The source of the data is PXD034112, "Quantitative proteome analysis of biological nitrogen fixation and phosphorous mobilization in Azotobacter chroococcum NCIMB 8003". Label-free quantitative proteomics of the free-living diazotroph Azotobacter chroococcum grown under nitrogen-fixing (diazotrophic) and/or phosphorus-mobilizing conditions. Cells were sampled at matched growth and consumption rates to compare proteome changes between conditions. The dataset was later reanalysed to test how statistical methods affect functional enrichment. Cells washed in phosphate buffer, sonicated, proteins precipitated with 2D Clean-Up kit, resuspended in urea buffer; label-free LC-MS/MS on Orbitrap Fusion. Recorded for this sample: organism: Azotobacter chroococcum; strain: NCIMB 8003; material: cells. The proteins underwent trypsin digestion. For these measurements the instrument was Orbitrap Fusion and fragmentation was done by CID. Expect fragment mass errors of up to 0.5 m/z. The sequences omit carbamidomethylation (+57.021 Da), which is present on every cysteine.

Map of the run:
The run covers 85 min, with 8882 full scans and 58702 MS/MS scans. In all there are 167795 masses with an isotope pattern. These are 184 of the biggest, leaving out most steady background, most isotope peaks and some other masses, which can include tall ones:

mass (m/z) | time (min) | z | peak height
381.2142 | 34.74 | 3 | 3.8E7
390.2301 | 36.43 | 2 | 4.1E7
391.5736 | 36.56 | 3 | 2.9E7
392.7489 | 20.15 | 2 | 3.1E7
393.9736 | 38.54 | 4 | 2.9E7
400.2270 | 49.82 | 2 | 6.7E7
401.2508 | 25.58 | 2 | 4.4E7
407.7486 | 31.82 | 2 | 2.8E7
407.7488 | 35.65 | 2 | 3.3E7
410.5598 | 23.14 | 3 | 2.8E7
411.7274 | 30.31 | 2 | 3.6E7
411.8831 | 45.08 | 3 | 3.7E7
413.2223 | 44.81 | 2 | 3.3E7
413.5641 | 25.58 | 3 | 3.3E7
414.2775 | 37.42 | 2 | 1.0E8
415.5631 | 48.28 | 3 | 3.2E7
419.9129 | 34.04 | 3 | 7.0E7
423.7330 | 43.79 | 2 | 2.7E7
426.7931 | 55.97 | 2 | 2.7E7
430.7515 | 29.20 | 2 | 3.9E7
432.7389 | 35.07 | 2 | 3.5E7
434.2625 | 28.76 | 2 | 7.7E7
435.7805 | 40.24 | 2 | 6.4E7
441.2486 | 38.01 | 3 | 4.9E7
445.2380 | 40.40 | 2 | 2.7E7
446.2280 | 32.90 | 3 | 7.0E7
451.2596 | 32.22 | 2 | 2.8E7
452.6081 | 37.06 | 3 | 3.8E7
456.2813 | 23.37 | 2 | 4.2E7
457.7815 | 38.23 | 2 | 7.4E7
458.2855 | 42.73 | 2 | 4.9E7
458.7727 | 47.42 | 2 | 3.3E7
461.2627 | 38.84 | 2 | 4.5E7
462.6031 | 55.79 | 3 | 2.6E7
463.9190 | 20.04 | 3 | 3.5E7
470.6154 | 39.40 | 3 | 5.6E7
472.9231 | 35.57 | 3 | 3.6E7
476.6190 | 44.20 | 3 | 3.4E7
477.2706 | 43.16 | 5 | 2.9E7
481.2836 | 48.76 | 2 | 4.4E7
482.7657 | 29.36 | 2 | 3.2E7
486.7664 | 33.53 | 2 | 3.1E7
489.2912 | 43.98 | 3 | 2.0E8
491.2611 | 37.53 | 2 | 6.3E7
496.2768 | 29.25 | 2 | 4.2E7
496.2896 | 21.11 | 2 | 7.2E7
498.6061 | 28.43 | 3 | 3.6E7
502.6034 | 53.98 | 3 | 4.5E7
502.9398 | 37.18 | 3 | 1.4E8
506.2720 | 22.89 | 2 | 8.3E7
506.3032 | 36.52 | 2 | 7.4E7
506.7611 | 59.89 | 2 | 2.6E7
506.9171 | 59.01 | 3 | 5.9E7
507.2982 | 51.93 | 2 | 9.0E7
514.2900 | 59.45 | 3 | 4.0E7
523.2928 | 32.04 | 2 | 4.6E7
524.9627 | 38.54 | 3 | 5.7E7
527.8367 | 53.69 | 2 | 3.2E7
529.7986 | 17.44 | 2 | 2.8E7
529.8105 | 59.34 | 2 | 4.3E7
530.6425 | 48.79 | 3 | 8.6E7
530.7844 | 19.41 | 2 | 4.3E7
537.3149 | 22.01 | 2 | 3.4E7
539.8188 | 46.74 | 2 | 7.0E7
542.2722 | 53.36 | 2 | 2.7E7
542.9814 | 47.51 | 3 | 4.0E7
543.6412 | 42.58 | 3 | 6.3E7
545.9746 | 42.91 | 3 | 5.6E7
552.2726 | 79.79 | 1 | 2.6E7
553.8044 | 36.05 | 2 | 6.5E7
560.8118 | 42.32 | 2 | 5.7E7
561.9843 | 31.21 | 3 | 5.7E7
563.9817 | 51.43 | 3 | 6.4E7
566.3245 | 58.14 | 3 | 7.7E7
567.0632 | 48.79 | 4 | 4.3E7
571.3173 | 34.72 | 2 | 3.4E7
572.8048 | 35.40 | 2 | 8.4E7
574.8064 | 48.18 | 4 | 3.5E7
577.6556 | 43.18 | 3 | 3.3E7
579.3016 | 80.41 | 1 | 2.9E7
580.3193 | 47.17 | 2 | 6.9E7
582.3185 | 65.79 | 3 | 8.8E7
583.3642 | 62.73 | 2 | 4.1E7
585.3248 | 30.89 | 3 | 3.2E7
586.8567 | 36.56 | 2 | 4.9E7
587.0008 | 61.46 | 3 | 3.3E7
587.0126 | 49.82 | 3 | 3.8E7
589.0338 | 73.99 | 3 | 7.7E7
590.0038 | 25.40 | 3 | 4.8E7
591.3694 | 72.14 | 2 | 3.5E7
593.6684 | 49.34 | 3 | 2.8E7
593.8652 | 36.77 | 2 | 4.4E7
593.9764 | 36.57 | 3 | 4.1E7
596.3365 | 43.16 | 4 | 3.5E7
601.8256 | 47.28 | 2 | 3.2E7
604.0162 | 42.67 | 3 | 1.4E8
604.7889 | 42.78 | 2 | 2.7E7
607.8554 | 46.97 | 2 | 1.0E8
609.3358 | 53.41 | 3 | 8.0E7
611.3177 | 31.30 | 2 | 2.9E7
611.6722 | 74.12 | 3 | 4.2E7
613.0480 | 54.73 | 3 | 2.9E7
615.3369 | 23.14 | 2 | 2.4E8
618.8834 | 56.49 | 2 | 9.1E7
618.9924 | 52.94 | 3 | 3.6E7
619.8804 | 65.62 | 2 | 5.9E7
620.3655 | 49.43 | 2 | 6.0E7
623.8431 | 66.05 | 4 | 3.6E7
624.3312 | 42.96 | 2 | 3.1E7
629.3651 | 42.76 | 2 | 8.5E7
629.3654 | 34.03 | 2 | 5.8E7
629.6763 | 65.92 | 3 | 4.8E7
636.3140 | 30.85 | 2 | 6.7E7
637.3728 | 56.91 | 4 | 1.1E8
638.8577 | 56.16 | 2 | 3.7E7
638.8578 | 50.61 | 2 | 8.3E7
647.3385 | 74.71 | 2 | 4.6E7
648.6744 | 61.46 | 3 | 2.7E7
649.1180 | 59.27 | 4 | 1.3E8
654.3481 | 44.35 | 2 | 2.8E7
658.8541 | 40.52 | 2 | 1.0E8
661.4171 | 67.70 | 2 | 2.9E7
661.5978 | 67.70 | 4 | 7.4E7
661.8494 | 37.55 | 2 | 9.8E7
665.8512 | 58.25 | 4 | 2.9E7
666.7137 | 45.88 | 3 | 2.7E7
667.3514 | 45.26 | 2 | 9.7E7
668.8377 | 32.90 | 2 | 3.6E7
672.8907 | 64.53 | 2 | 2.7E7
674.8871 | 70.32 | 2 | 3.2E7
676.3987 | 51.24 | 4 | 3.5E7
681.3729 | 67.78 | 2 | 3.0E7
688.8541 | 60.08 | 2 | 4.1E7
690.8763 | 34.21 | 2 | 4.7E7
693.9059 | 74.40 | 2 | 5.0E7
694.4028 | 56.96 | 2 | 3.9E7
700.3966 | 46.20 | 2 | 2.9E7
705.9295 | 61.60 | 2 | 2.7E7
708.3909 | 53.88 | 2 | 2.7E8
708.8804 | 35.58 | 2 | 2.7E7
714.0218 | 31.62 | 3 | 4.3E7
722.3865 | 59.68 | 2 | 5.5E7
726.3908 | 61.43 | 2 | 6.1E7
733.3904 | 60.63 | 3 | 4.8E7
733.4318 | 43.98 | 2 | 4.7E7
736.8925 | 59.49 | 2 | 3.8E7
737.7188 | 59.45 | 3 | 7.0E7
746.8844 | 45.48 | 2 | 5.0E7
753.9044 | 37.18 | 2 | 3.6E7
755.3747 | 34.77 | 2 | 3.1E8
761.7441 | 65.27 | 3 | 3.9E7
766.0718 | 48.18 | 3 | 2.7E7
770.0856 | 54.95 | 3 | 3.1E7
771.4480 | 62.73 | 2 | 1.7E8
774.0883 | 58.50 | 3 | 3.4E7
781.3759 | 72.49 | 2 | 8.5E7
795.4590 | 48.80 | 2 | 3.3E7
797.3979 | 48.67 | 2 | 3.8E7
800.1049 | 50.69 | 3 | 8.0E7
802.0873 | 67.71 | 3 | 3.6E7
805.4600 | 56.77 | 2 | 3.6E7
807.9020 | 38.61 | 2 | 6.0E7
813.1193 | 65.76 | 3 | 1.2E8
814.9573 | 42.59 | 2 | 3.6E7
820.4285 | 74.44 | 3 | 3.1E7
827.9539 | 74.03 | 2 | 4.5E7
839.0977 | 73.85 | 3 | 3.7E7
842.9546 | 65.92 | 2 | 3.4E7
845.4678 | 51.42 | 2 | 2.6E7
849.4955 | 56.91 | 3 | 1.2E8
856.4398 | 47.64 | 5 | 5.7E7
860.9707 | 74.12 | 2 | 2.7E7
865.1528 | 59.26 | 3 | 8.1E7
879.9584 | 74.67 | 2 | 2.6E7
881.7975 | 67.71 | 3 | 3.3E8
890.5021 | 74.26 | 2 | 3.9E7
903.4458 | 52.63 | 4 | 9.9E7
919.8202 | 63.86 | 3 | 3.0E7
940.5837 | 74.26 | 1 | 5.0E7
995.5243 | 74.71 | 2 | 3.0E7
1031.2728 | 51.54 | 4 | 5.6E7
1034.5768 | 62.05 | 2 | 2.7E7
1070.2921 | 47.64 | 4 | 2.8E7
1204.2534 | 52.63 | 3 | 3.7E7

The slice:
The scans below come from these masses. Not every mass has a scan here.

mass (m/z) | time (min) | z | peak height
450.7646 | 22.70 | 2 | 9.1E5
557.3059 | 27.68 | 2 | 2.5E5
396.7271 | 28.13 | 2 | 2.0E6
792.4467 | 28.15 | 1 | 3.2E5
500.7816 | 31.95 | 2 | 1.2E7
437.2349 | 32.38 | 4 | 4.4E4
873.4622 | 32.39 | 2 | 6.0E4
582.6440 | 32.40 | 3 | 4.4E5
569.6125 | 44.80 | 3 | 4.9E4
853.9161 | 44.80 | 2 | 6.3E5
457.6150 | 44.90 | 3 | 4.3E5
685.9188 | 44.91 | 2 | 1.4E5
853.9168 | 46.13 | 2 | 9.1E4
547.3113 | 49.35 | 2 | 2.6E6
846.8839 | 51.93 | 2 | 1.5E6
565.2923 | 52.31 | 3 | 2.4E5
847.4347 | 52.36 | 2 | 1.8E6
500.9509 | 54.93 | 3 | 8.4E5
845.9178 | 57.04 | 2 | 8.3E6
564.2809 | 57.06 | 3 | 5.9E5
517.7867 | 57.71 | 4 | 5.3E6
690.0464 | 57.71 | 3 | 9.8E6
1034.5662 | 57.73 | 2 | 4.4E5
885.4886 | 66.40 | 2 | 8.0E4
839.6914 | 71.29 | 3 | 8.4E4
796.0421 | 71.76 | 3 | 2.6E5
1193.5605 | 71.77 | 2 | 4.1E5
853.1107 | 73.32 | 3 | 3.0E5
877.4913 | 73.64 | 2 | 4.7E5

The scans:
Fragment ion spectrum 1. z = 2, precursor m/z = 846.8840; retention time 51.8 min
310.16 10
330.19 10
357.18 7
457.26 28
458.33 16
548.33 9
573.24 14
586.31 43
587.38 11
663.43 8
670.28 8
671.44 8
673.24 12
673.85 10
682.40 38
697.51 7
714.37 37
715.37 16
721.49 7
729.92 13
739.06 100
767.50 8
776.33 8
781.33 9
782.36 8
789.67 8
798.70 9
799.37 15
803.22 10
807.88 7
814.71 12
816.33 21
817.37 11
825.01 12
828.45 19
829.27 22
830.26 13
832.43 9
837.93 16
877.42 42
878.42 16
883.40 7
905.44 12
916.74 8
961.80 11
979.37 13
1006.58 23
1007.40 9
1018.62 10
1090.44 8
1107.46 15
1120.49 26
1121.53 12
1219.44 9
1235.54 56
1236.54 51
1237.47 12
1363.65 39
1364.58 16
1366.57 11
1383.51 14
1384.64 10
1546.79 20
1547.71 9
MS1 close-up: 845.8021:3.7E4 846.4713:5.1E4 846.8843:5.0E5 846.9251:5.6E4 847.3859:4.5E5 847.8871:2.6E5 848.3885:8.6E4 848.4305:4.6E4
Peptide call: SEIQDNEYQEFYK [99%]
Assigned peaks: y2 310.16, b3 330.19, y3 457.26, b5 573.24, y4 586.31, y4 iso1 587.38, b6-NH3 670.28, y10++ 682.40, y5-NH3 697.51, y5 714.37, y5 iso1 715.37, y11++ 739.06, b7-NH3 799.37, b7 816.33, b7 iso1 817.37, parent-H2O++ 837.93, y6 877.42, y6 iso1 878.42, b8 979.37, y7 1006.58, y7 iso1 1007.40, b9-NH3 1090.44, b9 1107.46, y8 1120.49, y8 iso1 1121.53, b10-NH3 1219.44, y9 1235.54, y10 1363.65, y10 iso1 1364.58, b11-NH3 1366.57, b11 1383.51, b11 iso1 1384.64, b12 1546.79, b12 iso1 1547.71

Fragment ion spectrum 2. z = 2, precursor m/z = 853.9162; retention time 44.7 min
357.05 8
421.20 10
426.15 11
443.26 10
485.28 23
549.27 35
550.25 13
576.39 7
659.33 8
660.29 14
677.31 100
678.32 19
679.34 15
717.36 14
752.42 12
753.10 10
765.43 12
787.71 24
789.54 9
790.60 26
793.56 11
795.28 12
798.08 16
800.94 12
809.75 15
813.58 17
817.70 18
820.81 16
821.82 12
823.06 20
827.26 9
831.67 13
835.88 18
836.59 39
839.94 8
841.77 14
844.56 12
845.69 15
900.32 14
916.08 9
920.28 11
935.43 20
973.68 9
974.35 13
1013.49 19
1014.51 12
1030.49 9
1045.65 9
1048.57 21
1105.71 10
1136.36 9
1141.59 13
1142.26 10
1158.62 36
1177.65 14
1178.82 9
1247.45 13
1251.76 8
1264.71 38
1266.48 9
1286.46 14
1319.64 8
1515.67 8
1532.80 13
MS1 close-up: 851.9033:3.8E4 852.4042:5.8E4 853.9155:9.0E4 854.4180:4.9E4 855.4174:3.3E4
Peptide call: ANSGLSEEEIQQM(+15.99)VR [99%]
Assigned peaks: y3 421.20, b5-NH3 426.15, b5 443.26, y4 549.27, y4 iso1 550.25, b7 659.33, y5-NH3 660.29, y5 677.31, y5 iso1 678.32, y6 790.60, b10-NH3 1013.49, b10-NH3 iso1 1014.51, b10 1030.49, y8 1048.57, b11-NH3 1141.59, b11 1158.62, y9 1177.65, y9 iso1 1178.82, y10 1264.71, b12 1286.46, b14-NH3 1515.67, b14 1532.80

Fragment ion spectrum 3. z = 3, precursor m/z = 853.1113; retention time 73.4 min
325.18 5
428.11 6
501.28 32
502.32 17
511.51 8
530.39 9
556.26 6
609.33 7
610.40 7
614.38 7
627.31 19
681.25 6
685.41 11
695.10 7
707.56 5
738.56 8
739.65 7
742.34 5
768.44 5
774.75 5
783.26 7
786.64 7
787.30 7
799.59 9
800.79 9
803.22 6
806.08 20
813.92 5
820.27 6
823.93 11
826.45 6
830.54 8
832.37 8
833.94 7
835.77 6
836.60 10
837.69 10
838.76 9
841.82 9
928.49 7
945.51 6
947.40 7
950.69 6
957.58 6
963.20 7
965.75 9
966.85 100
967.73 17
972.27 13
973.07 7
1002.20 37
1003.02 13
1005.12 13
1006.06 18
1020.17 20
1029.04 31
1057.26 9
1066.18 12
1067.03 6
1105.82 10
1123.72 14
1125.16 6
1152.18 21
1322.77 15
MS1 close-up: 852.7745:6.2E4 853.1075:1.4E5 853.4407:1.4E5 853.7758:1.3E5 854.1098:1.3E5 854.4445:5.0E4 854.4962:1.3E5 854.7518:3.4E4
Peptide call: no confident match

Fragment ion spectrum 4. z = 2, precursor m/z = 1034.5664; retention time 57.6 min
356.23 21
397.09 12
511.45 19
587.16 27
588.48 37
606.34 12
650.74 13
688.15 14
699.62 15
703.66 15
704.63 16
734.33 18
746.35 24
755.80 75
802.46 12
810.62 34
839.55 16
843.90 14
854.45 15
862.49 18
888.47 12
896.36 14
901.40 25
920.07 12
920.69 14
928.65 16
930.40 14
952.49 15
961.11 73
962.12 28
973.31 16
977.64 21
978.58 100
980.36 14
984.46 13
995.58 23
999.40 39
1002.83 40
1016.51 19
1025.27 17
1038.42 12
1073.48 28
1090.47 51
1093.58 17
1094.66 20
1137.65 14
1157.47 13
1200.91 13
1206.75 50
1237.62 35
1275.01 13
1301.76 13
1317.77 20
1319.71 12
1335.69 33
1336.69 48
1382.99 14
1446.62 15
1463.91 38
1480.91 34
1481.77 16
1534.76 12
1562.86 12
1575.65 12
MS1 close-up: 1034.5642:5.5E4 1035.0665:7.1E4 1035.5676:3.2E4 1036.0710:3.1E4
Peptide call: FTAEGVKEIDFKDLNTLK [99%]
Assigned peaks: y5 588.48, y6 703.66, y14++ 810.62, b8 862.49, y17++ 961.11, y8 978.58, b10-NH3 1073.48, b10 1090.47, y9 1093.58, y10 1206.75, b11 1237.62, y11-H2O 1317.77, y11 1335.69, y12 1463.91, b13 1480.91, b13 iso1 1481.77, y13 1562.86

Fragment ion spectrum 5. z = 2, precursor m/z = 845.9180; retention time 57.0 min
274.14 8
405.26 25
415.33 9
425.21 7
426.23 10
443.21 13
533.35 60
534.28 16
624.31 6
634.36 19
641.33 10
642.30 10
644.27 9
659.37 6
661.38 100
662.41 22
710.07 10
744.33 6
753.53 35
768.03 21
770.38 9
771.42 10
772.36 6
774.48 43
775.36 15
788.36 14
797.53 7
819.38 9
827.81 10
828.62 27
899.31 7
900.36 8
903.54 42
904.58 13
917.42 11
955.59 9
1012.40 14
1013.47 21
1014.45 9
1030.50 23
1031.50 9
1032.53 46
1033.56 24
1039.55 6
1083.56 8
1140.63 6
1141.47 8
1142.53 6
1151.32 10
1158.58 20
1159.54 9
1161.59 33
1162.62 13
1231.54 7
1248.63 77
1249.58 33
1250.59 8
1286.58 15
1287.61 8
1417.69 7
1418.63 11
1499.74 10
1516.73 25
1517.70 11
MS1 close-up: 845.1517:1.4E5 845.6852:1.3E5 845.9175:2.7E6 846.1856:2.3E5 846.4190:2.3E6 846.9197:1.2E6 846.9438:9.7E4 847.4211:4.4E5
Against scan 2, the neutral mass is about 16.00 Da lighter. Recurring here: scan 2's b5, b7, b10, b11 and b12. Moved by the same mass: that scan's b14 to 1516.73, y3 to 405.26, y4 to 533.35, y5 to 661.38, y6 to 774.48.
Peptide call: ANSGLSEEEIQQMVR [99%]
Assigned peaks: y2 274.14, y3 405.26, a5 415.33, b5-H2O 425.21, b5-NH3 426.23, b5 443.21, y4 533.35, y4 iso1 534.28, b7-H2O 641.33, y5-NH3 644.27, b7 659.37, y5 661.38, y5 iso1 662.41, y12++ 710.07, y13-H2O++ 744.33, y13++ 753.53, b8-H2O 770.38, b8-NH3 771.42, b8-NH3 iso1 772.36, y6 774.48, y6 iso1 775.36, b8 788.36, b9-H2O 899.31, b9-NH3 900.36, y7 903.54, y7 iso1 904.58, b9 917.42, b10-H2O 1012.40, b10-NH3 1013.47, b10-NH3 iso1 1014.45, b10 1030.50, b10 iso1 1031.50, y8 1032.53, y8 iso1 1033.56, b11-H2O 1140.63, b11-NH3 1141.47, b11-NH3 iso1 1142.53, b11 1158.58, b11 iso1 1159.54, y9 1161.59, y9 iso1 1162.62, y10-NH3 1231.54, y10 1248.63, y10 iso1 1249.58, b12 1286.58, b12 iso1 1287.61, b13 1417.69, y12 1418.63, b14-NH3 1499.74, b14 1516.73, b14 iso1 1517.70

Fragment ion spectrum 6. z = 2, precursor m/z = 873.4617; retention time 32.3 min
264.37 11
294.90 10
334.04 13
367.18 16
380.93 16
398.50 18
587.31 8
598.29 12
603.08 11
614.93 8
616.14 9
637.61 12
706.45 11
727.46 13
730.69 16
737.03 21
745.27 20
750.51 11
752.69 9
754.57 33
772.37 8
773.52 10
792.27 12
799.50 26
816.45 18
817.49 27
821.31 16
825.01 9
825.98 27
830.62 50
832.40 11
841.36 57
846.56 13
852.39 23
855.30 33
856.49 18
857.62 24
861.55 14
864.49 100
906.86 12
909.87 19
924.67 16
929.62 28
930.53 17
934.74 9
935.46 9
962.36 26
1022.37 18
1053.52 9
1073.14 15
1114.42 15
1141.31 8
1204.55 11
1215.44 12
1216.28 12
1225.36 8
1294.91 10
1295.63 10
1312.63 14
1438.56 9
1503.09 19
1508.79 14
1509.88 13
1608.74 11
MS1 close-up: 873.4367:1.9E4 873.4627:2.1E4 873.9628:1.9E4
Peptide call: HTHQEALLAAATSGNPK [90%]
Assigned peaks: y8-H2O 727.46, y15++ 754.57, b7-H2O or y9-NH3 799.50, y9 816.45, b7 817.49, parent-H2O++ 864.49, y10 929.62

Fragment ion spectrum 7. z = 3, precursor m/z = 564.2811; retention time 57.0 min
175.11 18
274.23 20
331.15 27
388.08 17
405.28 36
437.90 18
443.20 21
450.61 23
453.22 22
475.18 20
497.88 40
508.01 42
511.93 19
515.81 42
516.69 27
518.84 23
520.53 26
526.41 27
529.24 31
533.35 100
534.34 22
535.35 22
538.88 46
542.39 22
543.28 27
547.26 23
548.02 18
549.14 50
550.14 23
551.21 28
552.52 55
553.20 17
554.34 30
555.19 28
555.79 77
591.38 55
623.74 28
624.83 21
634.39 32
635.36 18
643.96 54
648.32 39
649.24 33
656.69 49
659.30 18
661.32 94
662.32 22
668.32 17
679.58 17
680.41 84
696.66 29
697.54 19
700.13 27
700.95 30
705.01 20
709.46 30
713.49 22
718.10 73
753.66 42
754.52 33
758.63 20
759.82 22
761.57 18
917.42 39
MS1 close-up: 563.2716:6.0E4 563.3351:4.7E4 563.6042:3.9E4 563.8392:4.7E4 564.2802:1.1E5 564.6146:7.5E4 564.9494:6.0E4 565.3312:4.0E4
The same neutral mass as scan 5, in a different charge state and at about the same time. Shared peaks include scan 5's b5, b7, b9, y2, y3, y4, y5 and y13++.
Peptide call: ANSGLSEEEIQQMVR [99%]
Assigned peaks: y1 175.11, y2 274.23, y3 405.28, b5 443.20, b10++ 515.81, y4 533.35, y4 iso1 534.34, b12++ 643.96, b7 659.30, y5 661.32, y5 iso1 662.32, b13++ 709.46, y13++ 753.66, b9 917.42

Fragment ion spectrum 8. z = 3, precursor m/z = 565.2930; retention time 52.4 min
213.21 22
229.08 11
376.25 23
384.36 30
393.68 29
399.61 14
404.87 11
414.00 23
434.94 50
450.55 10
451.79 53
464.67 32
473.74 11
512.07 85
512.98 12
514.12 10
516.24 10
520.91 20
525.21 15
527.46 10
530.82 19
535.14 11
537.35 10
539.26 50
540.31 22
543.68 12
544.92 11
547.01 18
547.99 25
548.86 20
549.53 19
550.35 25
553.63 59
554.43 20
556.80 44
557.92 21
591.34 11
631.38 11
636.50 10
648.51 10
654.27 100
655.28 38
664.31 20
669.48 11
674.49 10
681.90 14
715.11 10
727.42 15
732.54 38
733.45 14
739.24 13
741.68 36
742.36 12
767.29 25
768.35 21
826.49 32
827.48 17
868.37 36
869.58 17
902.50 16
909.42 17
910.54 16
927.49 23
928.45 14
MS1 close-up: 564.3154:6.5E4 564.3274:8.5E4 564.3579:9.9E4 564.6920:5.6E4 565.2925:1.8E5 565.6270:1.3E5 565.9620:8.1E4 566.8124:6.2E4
Peptide call: VISPQDSVTLDYNSR [99%]
Assigned peaks: b2 213.21, y3 376.25, y6++ 384.36, b8-H2O++ 404.87, b8++ 414.00, y7++ 434.94, b9++ 464.67, b10-H2O++ 512.07, b10++ 520.91, b5 525.21, y4 539.26, y4 iso1 540.31, y5 654.27, y5 iso1 655.28, b7 727.42, y13++ 741.68, y6 767.29, b8 826.49, b8 iso1 827.48, y7 868.37, b9 927.49, b9 iso1 928.45

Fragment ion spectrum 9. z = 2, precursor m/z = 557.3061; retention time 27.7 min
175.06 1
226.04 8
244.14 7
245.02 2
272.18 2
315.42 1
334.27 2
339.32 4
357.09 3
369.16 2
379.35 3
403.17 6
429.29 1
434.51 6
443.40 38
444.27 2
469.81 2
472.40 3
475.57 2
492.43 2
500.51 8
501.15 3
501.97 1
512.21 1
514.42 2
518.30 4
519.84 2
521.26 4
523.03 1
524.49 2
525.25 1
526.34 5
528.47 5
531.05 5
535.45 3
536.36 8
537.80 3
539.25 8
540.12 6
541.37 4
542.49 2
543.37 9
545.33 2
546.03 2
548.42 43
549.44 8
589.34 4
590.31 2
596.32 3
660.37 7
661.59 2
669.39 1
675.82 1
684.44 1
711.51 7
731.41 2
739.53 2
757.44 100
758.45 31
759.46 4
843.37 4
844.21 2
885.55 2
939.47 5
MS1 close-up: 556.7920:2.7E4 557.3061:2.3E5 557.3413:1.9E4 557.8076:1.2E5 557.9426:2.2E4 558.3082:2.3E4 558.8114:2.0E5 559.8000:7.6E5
Peptide call: IDKPAADLDR [98%]
Assigned peaks: y2-H2O 272.18, b3-H2O 339.32, y7++ 379.35, y3 403.17, y8++ 443.40, y4 518.30, parent-H2O++ 548.42, y5 589.34, b6 596.32, y6 660.37, b7 711.51, y7 757.44, y7 iso1 758.45, y8 885.55, b9 939.47

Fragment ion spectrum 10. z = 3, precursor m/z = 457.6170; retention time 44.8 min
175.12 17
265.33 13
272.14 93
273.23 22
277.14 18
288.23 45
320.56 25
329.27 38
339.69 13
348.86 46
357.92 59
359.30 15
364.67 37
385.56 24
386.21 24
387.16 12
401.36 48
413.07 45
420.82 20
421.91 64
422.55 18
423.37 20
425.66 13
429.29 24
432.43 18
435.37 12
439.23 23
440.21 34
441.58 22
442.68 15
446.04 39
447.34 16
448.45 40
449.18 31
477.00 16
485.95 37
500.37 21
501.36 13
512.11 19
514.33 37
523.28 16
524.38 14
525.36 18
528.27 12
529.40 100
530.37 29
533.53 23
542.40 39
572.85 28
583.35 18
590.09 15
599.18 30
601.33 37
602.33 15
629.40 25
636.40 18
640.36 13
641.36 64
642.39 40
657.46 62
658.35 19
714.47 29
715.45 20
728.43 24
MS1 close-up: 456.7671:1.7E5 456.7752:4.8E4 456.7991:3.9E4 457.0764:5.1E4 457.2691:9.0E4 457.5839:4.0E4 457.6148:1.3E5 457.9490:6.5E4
Peptide call: KNATVSLQQIIR [90%]
Assigned peaks: y1 175.12, y4++ 265.33, y2 288.23, y5++ 329.27, b7++ 357.92, y3 401.36, b8++ 421.91, y7++ 429.29, b9++ 485.95, b5 514.33, y4 529.40, y4 iso1 530.37, b10++ 542.40, b6-H2O 583.35, b11++ 599.18, b6 601.33, b6 iso1 602.33, y5 657.46, y5 iso1 658.35, b7 714.47

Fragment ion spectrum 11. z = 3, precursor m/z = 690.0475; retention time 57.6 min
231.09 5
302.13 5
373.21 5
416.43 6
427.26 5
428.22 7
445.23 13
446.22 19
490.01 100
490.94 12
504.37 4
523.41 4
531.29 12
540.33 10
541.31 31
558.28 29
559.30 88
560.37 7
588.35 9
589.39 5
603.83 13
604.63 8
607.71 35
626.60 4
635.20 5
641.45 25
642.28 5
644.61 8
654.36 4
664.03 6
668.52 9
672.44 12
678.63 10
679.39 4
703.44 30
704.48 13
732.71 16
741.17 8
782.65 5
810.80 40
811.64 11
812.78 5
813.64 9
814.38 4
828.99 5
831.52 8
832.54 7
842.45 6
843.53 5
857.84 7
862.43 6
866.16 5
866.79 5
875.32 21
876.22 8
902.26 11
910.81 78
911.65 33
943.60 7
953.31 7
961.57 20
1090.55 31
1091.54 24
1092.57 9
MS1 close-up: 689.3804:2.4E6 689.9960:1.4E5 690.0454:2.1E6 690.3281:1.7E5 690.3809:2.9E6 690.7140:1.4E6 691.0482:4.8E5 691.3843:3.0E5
The same neutral mass as scan 4, at another charge and at about the same time. Shared peaks include scan 4's b8, b10, y5, y6 and y14++.
Peptide call: FTAEGVKEIDFKDLNTLK [99%]
Assigned peaks: b2-H2O 231.09, b3-H2O 302.13, y7++ 416.43, y11+++ 446.22, y8++ 490.01, y5 588.35, y10++ or b16+++ 603.83, y16+++ 607.71, b17+++ or y17+++ 641.45, y11++ 668.52, y6 703.44, y6 iso1 704.48, y12++ 732.71, y14++ 810.80, y7-NH3 814.38, y7 831.52, b8 862.43, y15++ 875.32, y16++ 910.81, b10 1090.55, b10 iso1 1091.54

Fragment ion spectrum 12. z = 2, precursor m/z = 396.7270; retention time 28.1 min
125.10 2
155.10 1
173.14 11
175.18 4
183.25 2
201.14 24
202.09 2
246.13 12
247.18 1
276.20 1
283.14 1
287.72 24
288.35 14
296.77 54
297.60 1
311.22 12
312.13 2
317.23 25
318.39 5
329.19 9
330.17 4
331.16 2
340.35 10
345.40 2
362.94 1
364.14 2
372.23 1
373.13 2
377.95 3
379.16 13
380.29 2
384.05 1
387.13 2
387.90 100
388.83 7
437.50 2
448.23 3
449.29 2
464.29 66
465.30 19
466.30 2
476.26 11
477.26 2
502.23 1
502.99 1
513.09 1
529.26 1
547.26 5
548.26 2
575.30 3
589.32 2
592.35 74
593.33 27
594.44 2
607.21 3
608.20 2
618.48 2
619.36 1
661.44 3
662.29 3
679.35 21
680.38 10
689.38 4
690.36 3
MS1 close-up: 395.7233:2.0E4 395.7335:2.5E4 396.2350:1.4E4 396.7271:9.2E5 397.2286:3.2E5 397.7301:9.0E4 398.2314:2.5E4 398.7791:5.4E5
Peptide call: LSQFAAR [99%]
Assigned peaks: a2 173.14, y1 175.18, b2 201.14, y2 246.13, y5++ 296.77, b3-H2O 311.22, y3 317.23, b3 329.19, y6++ 340.35, parent-H2O++ 387.90, a4 448.23, y4 464.29, y4 iso1 465.30, b4 476.26, b4 iso1 477.26, b5 547.26, b5 iso1 548.26, y5-NH3 575.30, y5 592.35, y5 iso1 593.33, y6-H2O 661.44, y6-NH3 662.29, y6 679.35, y6 iso1 680.38

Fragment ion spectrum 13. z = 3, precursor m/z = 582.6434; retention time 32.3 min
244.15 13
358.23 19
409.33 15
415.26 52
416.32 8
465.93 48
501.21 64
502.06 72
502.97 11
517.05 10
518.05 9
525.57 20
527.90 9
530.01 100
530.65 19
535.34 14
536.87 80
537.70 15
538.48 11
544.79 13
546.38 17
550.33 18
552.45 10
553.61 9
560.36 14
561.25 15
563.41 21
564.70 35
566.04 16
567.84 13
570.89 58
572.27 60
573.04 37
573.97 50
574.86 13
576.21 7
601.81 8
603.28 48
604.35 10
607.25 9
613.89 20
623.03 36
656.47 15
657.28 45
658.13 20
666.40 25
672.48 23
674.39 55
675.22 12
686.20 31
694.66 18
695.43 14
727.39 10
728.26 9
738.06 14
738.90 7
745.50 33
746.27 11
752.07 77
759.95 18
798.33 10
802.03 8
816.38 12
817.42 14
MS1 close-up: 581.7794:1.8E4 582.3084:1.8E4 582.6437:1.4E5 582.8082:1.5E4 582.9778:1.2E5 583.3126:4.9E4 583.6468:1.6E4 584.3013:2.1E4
Peptide call: HTHQEALLAAATSGNPK [99%]
Assigned peaks: y2 244.15, y3 358.23, y4 415.26, y4 iso1 416.32, b9++ 501.21, b10++ 536.87, b11++ 572.27, y6 603.28, y6 iso1 604.35, b12++ 623.03, b13++ 666.40, y7 674.39, y7 iso1 675.22, y8 745.50, b15++ 752.07, y9 816.38, b7 817.42

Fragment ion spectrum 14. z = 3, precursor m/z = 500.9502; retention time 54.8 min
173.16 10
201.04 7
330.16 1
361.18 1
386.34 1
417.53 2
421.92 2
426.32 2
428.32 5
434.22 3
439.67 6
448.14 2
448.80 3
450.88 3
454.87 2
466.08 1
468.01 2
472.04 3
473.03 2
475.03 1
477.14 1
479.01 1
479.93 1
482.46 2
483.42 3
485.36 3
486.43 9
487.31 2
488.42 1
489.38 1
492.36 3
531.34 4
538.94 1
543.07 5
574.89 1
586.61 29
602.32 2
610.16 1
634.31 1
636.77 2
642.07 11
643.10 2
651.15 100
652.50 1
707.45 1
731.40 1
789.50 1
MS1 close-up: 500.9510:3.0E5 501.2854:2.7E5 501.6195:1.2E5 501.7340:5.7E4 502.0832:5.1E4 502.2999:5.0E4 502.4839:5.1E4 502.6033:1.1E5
Peptide call: SLESLEHAFAKIR [99%]
Assigned peaks: a2 173.16, b2 201.04, y12+++ 472.04, y8++ 486.43, y10++ 586.61, y11-H2O++ 642.07, y11++ 651.15

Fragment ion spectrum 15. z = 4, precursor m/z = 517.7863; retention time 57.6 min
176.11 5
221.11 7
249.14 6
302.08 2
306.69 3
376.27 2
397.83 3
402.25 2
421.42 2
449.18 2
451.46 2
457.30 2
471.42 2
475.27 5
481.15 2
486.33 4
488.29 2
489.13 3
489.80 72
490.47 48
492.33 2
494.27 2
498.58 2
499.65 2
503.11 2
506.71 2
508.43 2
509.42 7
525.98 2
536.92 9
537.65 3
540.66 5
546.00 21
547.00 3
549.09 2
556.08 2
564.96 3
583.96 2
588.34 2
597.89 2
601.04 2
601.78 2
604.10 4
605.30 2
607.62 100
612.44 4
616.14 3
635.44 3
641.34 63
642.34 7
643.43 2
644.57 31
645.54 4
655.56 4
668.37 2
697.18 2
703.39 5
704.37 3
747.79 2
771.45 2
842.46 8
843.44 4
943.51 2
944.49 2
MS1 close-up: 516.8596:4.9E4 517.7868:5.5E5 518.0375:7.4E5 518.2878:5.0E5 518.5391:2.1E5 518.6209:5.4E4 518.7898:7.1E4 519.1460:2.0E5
Same neutral mass as scan 11, at another charge and at about the same time. The peaks in common include that scan's y5, y6, y8++, y11++ and y16+++.
Peptide call: FTAEGVKEIDFKDLNTLK [99%]
Assigned peaks: a2 221.11, b2 249.14, b4 449.18, y4-H2O 457.30, y4 475.27, y8++ 489.80, b10-H2O++ 536.92, b10++ 546.00, y5 588.34, y16+++ 607.62, y17+++ or b17+++ 641.34, y11++ 668.37, y6 703.39, y6 iso1 704.37

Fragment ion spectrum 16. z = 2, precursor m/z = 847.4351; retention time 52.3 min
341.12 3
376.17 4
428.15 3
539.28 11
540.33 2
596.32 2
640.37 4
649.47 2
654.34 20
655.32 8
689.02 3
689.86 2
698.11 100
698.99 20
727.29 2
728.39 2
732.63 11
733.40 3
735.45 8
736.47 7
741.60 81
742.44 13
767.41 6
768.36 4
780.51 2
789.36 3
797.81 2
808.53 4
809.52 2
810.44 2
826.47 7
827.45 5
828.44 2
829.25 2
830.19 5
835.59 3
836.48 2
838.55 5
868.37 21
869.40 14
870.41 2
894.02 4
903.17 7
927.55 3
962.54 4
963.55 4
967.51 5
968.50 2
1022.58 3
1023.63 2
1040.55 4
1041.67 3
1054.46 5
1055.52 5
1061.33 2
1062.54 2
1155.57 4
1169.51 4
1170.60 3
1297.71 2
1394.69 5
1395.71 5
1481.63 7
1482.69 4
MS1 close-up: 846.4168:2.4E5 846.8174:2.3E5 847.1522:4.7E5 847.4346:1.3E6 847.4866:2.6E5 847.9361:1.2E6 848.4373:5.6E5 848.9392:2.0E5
Same neutral mass as scan 8, at another charge and at about the same time. Shared peaks include that scan's b8, b9, y3, y4, y5, y6, y7 and y13++.
Peptide call: VISPQDSVTLDYNSR [99%]
Assigned peaks: y3 376.17, y4 539.28, y4 iso1 540.33, b6 640.37, y11++ 649.47, y5 654.34, y5 iso1 655.32, y12++ 698.11, b7 727.29, y13-H2O++ 732.63, y13++ 741.60, y6 767.41, b8-H2O 808.53, b8 826.47, b8 iso1 827.45, parent-H2O++ 838.55, y7 868.37, y7 iso1 869.40, b9 927.55, y8 967.51, y8 iso1 968.50, b10-H2O 1022.58, b10 1040.55, b10 iso1 1041.67, y9 1054.46, b11 1155.57, y10 1169.51, y10 iso1 1170.60, y11 1297.71, y12 1394.69, y12 iso1 1395.71, y13 1481.63, y13 iso1 1482.69

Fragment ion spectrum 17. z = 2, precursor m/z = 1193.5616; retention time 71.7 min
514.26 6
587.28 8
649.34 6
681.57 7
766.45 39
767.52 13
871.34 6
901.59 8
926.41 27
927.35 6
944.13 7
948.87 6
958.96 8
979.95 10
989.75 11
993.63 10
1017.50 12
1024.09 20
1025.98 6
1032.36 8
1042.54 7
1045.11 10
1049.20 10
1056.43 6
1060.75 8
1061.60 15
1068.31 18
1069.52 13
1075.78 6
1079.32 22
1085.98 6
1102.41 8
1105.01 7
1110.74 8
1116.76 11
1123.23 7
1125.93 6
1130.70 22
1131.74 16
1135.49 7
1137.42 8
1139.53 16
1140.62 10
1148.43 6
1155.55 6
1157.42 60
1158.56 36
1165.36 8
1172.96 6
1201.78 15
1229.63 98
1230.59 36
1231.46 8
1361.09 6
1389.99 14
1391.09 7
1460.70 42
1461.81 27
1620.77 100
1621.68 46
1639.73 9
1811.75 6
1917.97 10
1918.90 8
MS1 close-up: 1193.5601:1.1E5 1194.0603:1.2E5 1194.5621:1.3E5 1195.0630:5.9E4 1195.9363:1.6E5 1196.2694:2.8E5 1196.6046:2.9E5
Peptide call: VDNVFGDRNLVCACPSIESYA [99%]
Assigned peaks: y7 766.45, y7 iso1 767.52, y8 926.41, y8 iso1 927.35, y17++ 979.95, b9 1017.50, b18++ 1024.09, b10 1130.70, b10 iso1 1131.74, y10-H2O 1139.53, y10-H2O iso1 1140.62, y10 1157.42, y10 iso1 1158.56, b11 1229.63, b11 iso1 1230.59, b13 1460.70, b13 iso1 1461.81, b14 1620.77, b14 iso1 1621.68, y14 1639.73, y16 1811.75, b17 1917.97, b17 iso1 1918.90

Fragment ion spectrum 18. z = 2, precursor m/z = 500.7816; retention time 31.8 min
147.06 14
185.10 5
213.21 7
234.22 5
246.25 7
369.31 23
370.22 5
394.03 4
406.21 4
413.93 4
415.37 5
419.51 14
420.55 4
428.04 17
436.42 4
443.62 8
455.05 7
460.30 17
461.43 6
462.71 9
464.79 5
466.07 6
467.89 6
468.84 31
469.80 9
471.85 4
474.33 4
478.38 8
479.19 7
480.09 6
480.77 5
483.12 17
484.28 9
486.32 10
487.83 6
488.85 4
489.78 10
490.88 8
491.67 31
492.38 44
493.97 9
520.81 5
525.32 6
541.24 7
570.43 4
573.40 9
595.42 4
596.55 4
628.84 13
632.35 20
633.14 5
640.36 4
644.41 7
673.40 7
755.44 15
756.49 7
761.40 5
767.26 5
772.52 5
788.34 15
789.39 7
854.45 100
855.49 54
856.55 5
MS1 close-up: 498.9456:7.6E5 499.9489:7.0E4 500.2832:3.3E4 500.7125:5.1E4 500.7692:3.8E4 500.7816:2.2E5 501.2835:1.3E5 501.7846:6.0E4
Peptide call: NAELIVDAR [50%]; alternatively PDRGDTVLK [5%]; alternatively something unlisted [45%]
Different peptides fit this precursor.
Assigned peaks (top candidate): y2 246.25, b4 428.04, y4 460.30, y4 iso1 461.43, parent-H2O++ 491.67, b5 541.24, y5 573.40, b6 640.36, b7 755.44, b7 iso1 756.49

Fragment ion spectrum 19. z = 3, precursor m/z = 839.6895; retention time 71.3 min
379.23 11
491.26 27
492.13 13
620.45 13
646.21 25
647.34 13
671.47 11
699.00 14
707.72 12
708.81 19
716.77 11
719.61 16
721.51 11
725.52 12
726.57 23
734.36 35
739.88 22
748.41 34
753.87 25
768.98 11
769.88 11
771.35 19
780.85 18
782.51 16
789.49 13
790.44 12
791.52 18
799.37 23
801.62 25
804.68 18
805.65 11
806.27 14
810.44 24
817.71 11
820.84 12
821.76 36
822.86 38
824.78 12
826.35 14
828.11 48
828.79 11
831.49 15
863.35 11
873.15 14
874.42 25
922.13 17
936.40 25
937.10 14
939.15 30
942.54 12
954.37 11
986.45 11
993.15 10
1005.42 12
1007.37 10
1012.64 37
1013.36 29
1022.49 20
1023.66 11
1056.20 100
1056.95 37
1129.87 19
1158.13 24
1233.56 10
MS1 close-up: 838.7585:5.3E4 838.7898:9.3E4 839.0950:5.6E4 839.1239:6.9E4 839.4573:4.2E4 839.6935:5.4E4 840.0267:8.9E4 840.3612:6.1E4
Peptide call: no peptide assigned

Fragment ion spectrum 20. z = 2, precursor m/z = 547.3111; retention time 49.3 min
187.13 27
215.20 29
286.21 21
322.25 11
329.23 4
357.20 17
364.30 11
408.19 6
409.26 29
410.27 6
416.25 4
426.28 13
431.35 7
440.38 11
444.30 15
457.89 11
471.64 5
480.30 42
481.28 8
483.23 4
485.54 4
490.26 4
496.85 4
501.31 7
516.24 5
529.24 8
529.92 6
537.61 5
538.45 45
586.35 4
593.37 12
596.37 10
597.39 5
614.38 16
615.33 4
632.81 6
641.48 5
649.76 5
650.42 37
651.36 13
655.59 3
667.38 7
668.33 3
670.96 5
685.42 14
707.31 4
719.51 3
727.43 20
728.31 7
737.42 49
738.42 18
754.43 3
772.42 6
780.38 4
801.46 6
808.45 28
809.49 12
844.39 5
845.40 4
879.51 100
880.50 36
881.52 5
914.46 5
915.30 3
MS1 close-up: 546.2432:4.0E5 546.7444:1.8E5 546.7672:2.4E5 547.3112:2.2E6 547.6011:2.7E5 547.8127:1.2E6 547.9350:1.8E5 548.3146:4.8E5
Peptide call: TLAASGIASFR [99%]
Assigned peaks: a2 187.13, b2 215.20, b3 286.21, y2 322.25, a4 329.23, b4 357.20, y3 409.26, y3 iso1 410.27, a5 416.25, b5-H2O 426.28, y9++ 440.38, b5 444.30, y4 480.30, y4 iso1 481.28, b6-H2O 483.23, y10++ 496.85, b6 501.31, parent-H2O++ 538.45, a7 586.35, y5 593.37, b7-H2O 596.37, b7-H2O iso1 597.39, b7 614.38, b7 iso1 615.33, y6 650.42, y6 iso1 651.36, b8-H2O 667.38, b8-H2O iso1 668.33, b8 685.42, y7-H2O 719.51, y7 737.42, y7 iso1 738.42, b9-H2O 754.43, b9 772.42, y8 808.45, y8 iso1 809.49, y9 879.51, y9 iso1 880.50

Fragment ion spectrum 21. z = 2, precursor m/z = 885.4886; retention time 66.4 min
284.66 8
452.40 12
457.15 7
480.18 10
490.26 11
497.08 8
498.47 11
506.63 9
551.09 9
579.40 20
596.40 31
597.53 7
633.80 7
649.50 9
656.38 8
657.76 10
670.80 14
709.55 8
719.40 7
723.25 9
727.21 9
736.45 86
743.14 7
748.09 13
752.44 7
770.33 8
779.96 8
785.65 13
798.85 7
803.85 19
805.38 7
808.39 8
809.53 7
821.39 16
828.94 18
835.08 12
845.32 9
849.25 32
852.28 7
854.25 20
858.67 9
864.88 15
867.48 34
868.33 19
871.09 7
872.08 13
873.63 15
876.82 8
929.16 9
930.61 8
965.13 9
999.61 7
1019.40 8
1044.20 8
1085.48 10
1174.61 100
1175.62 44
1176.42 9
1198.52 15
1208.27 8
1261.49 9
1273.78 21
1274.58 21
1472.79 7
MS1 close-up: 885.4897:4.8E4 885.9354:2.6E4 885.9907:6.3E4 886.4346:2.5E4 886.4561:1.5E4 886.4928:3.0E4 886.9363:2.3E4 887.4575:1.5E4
Peptide call: ANVLVVPDLEAGNM(+15.99)LAK [90%]
Assigned peaks: b5-NH3 480.18, b5 497.08, b6-NH3 579.40, b6 596.40, b6 iso1 597.53, y6 649.50, b8 808.39, y8 849.25, y11 1174.61, y11 iso1 1175.62, y12 1273.78, b13-H2O 1274.58

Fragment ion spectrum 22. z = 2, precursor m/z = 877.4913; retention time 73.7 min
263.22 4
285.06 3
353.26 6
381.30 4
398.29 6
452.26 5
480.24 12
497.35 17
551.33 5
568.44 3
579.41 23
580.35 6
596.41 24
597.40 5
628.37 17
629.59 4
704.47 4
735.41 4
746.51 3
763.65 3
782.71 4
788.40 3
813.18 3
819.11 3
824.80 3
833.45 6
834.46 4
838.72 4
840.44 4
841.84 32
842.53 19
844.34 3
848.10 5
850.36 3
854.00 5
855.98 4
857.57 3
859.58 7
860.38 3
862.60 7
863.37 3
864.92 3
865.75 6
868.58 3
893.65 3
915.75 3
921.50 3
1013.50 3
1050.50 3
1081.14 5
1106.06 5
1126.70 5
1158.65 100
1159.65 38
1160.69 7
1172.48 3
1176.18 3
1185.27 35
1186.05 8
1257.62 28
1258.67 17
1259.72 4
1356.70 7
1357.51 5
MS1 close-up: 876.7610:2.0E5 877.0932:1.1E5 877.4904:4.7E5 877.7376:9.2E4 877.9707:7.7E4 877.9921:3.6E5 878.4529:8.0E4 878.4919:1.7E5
Against scan 21, the neutral mass is about 15.99 Da lighter. The peaks in common include that scan's b5 and b6. Shifted by that mass: that scan's y8 to 833.45, y11 to 1158.65, y12 to 1257.62.
Peptide call: ANVLVVPDLEAGNMLAK [90%]
Assigned peaks: b3 285.06, b4-NH3 381.30, b4 398.29, b5-NH3 480.24, b5 497.35, a6 568.44, b6-NH3 579.41, b6-NH3 iso1 580.35, b6 596.41, b6 iso1 597.40, y7 704.47, y14++ 735.41, y8 833.45, y8 iso1 834.46, y16++ 841.84, parent-H2O++ 868.58, b9 921.50, b10 1050.50, y11 1158.65, y11 iso1 1159.65, y12 1257.62, y12 iso1 1258.67, y13 1356.70, y13 iso1 1357.51

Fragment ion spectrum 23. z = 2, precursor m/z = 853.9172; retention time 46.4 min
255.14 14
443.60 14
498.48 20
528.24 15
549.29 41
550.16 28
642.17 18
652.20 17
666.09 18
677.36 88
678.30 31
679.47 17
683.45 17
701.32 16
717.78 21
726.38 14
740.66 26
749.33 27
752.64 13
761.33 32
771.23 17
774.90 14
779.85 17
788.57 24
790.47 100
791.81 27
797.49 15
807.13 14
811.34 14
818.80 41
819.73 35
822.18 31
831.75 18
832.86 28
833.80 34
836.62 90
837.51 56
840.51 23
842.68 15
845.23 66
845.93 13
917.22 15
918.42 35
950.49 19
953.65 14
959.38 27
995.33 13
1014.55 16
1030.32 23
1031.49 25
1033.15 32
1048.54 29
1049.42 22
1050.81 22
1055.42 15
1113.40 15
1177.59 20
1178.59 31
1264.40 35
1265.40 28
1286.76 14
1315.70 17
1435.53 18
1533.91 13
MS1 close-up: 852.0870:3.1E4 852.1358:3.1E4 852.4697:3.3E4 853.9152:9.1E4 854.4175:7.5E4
The same precursor as scan 2, but 2 min later. The peaks in common include scan 2's y4, y5, y6, y8 and y9.
Peptide call: ANSGLSEEEIQQM(+15.99)VR [99%]
Assigned peaks: b3-H2O 255.14, y4 549.29, y5 677.36, y5 iso1 678.30, y12++ 717.78, y13++ 761.33, y6 790.47, y14++ 818.80, parent-H2O++ 845.23, y8-NH3 1031.49, y8 1048.54, y8 iso1 1049.42, y9 1177.59

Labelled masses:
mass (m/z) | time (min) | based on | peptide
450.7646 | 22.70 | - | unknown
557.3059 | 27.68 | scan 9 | IDKPAADLDR
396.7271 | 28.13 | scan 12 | LSQFAAR
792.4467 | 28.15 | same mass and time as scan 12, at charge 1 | LSQFAAR
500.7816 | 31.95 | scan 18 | NAELIVDAR (only a guess)
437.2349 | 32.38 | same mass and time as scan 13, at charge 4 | HTHQEALLAAATSGNPK
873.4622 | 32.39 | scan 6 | HTHQEALLAAATSGNPK
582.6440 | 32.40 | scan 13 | HTHQEALLAAATSGNPK
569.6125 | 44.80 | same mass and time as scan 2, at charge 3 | ANSGLSEEEIQQM(+15.99)VR
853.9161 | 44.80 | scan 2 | ANSGLSEEEIQQM(+15.99)VR
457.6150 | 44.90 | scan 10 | KNATVSLQQIIR
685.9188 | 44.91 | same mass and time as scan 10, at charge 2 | KNATVSLQQIIR
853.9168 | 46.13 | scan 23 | ANSGLSEEEIQQM(+15.99)VR
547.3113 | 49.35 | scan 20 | TLAASGIASFR
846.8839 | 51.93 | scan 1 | SEIQDNEYQEFYK
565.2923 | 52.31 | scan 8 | VISPQDSVTLDYNSR
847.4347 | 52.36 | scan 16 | VISPQDSVTLDYNSR
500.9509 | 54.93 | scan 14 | SLESLEHAFAKIR
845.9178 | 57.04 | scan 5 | ANSGLSEEEIQQMVR
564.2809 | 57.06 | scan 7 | ANSGLSEEEIQQMVR
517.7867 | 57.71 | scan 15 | FTAEGVKEIDFKDLNTLK
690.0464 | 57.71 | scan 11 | FTAEGVKEIDFKDLNTLK
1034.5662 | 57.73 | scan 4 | FTAEGVKEIDFKDLNTLK
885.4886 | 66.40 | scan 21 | ANVLVVPDLEAGNM(+15.99)LAK
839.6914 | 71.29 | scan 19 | unknown
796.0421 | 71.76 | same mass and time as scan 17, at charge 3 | VDNVFGDRNLVCACPSIESYA
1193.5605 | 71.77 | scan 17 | VDNVFGDRNLVCACPSIESYA
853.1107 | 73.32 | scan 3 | unknown
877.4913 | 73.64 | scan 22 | ANVLVVPDLEAGNMLAK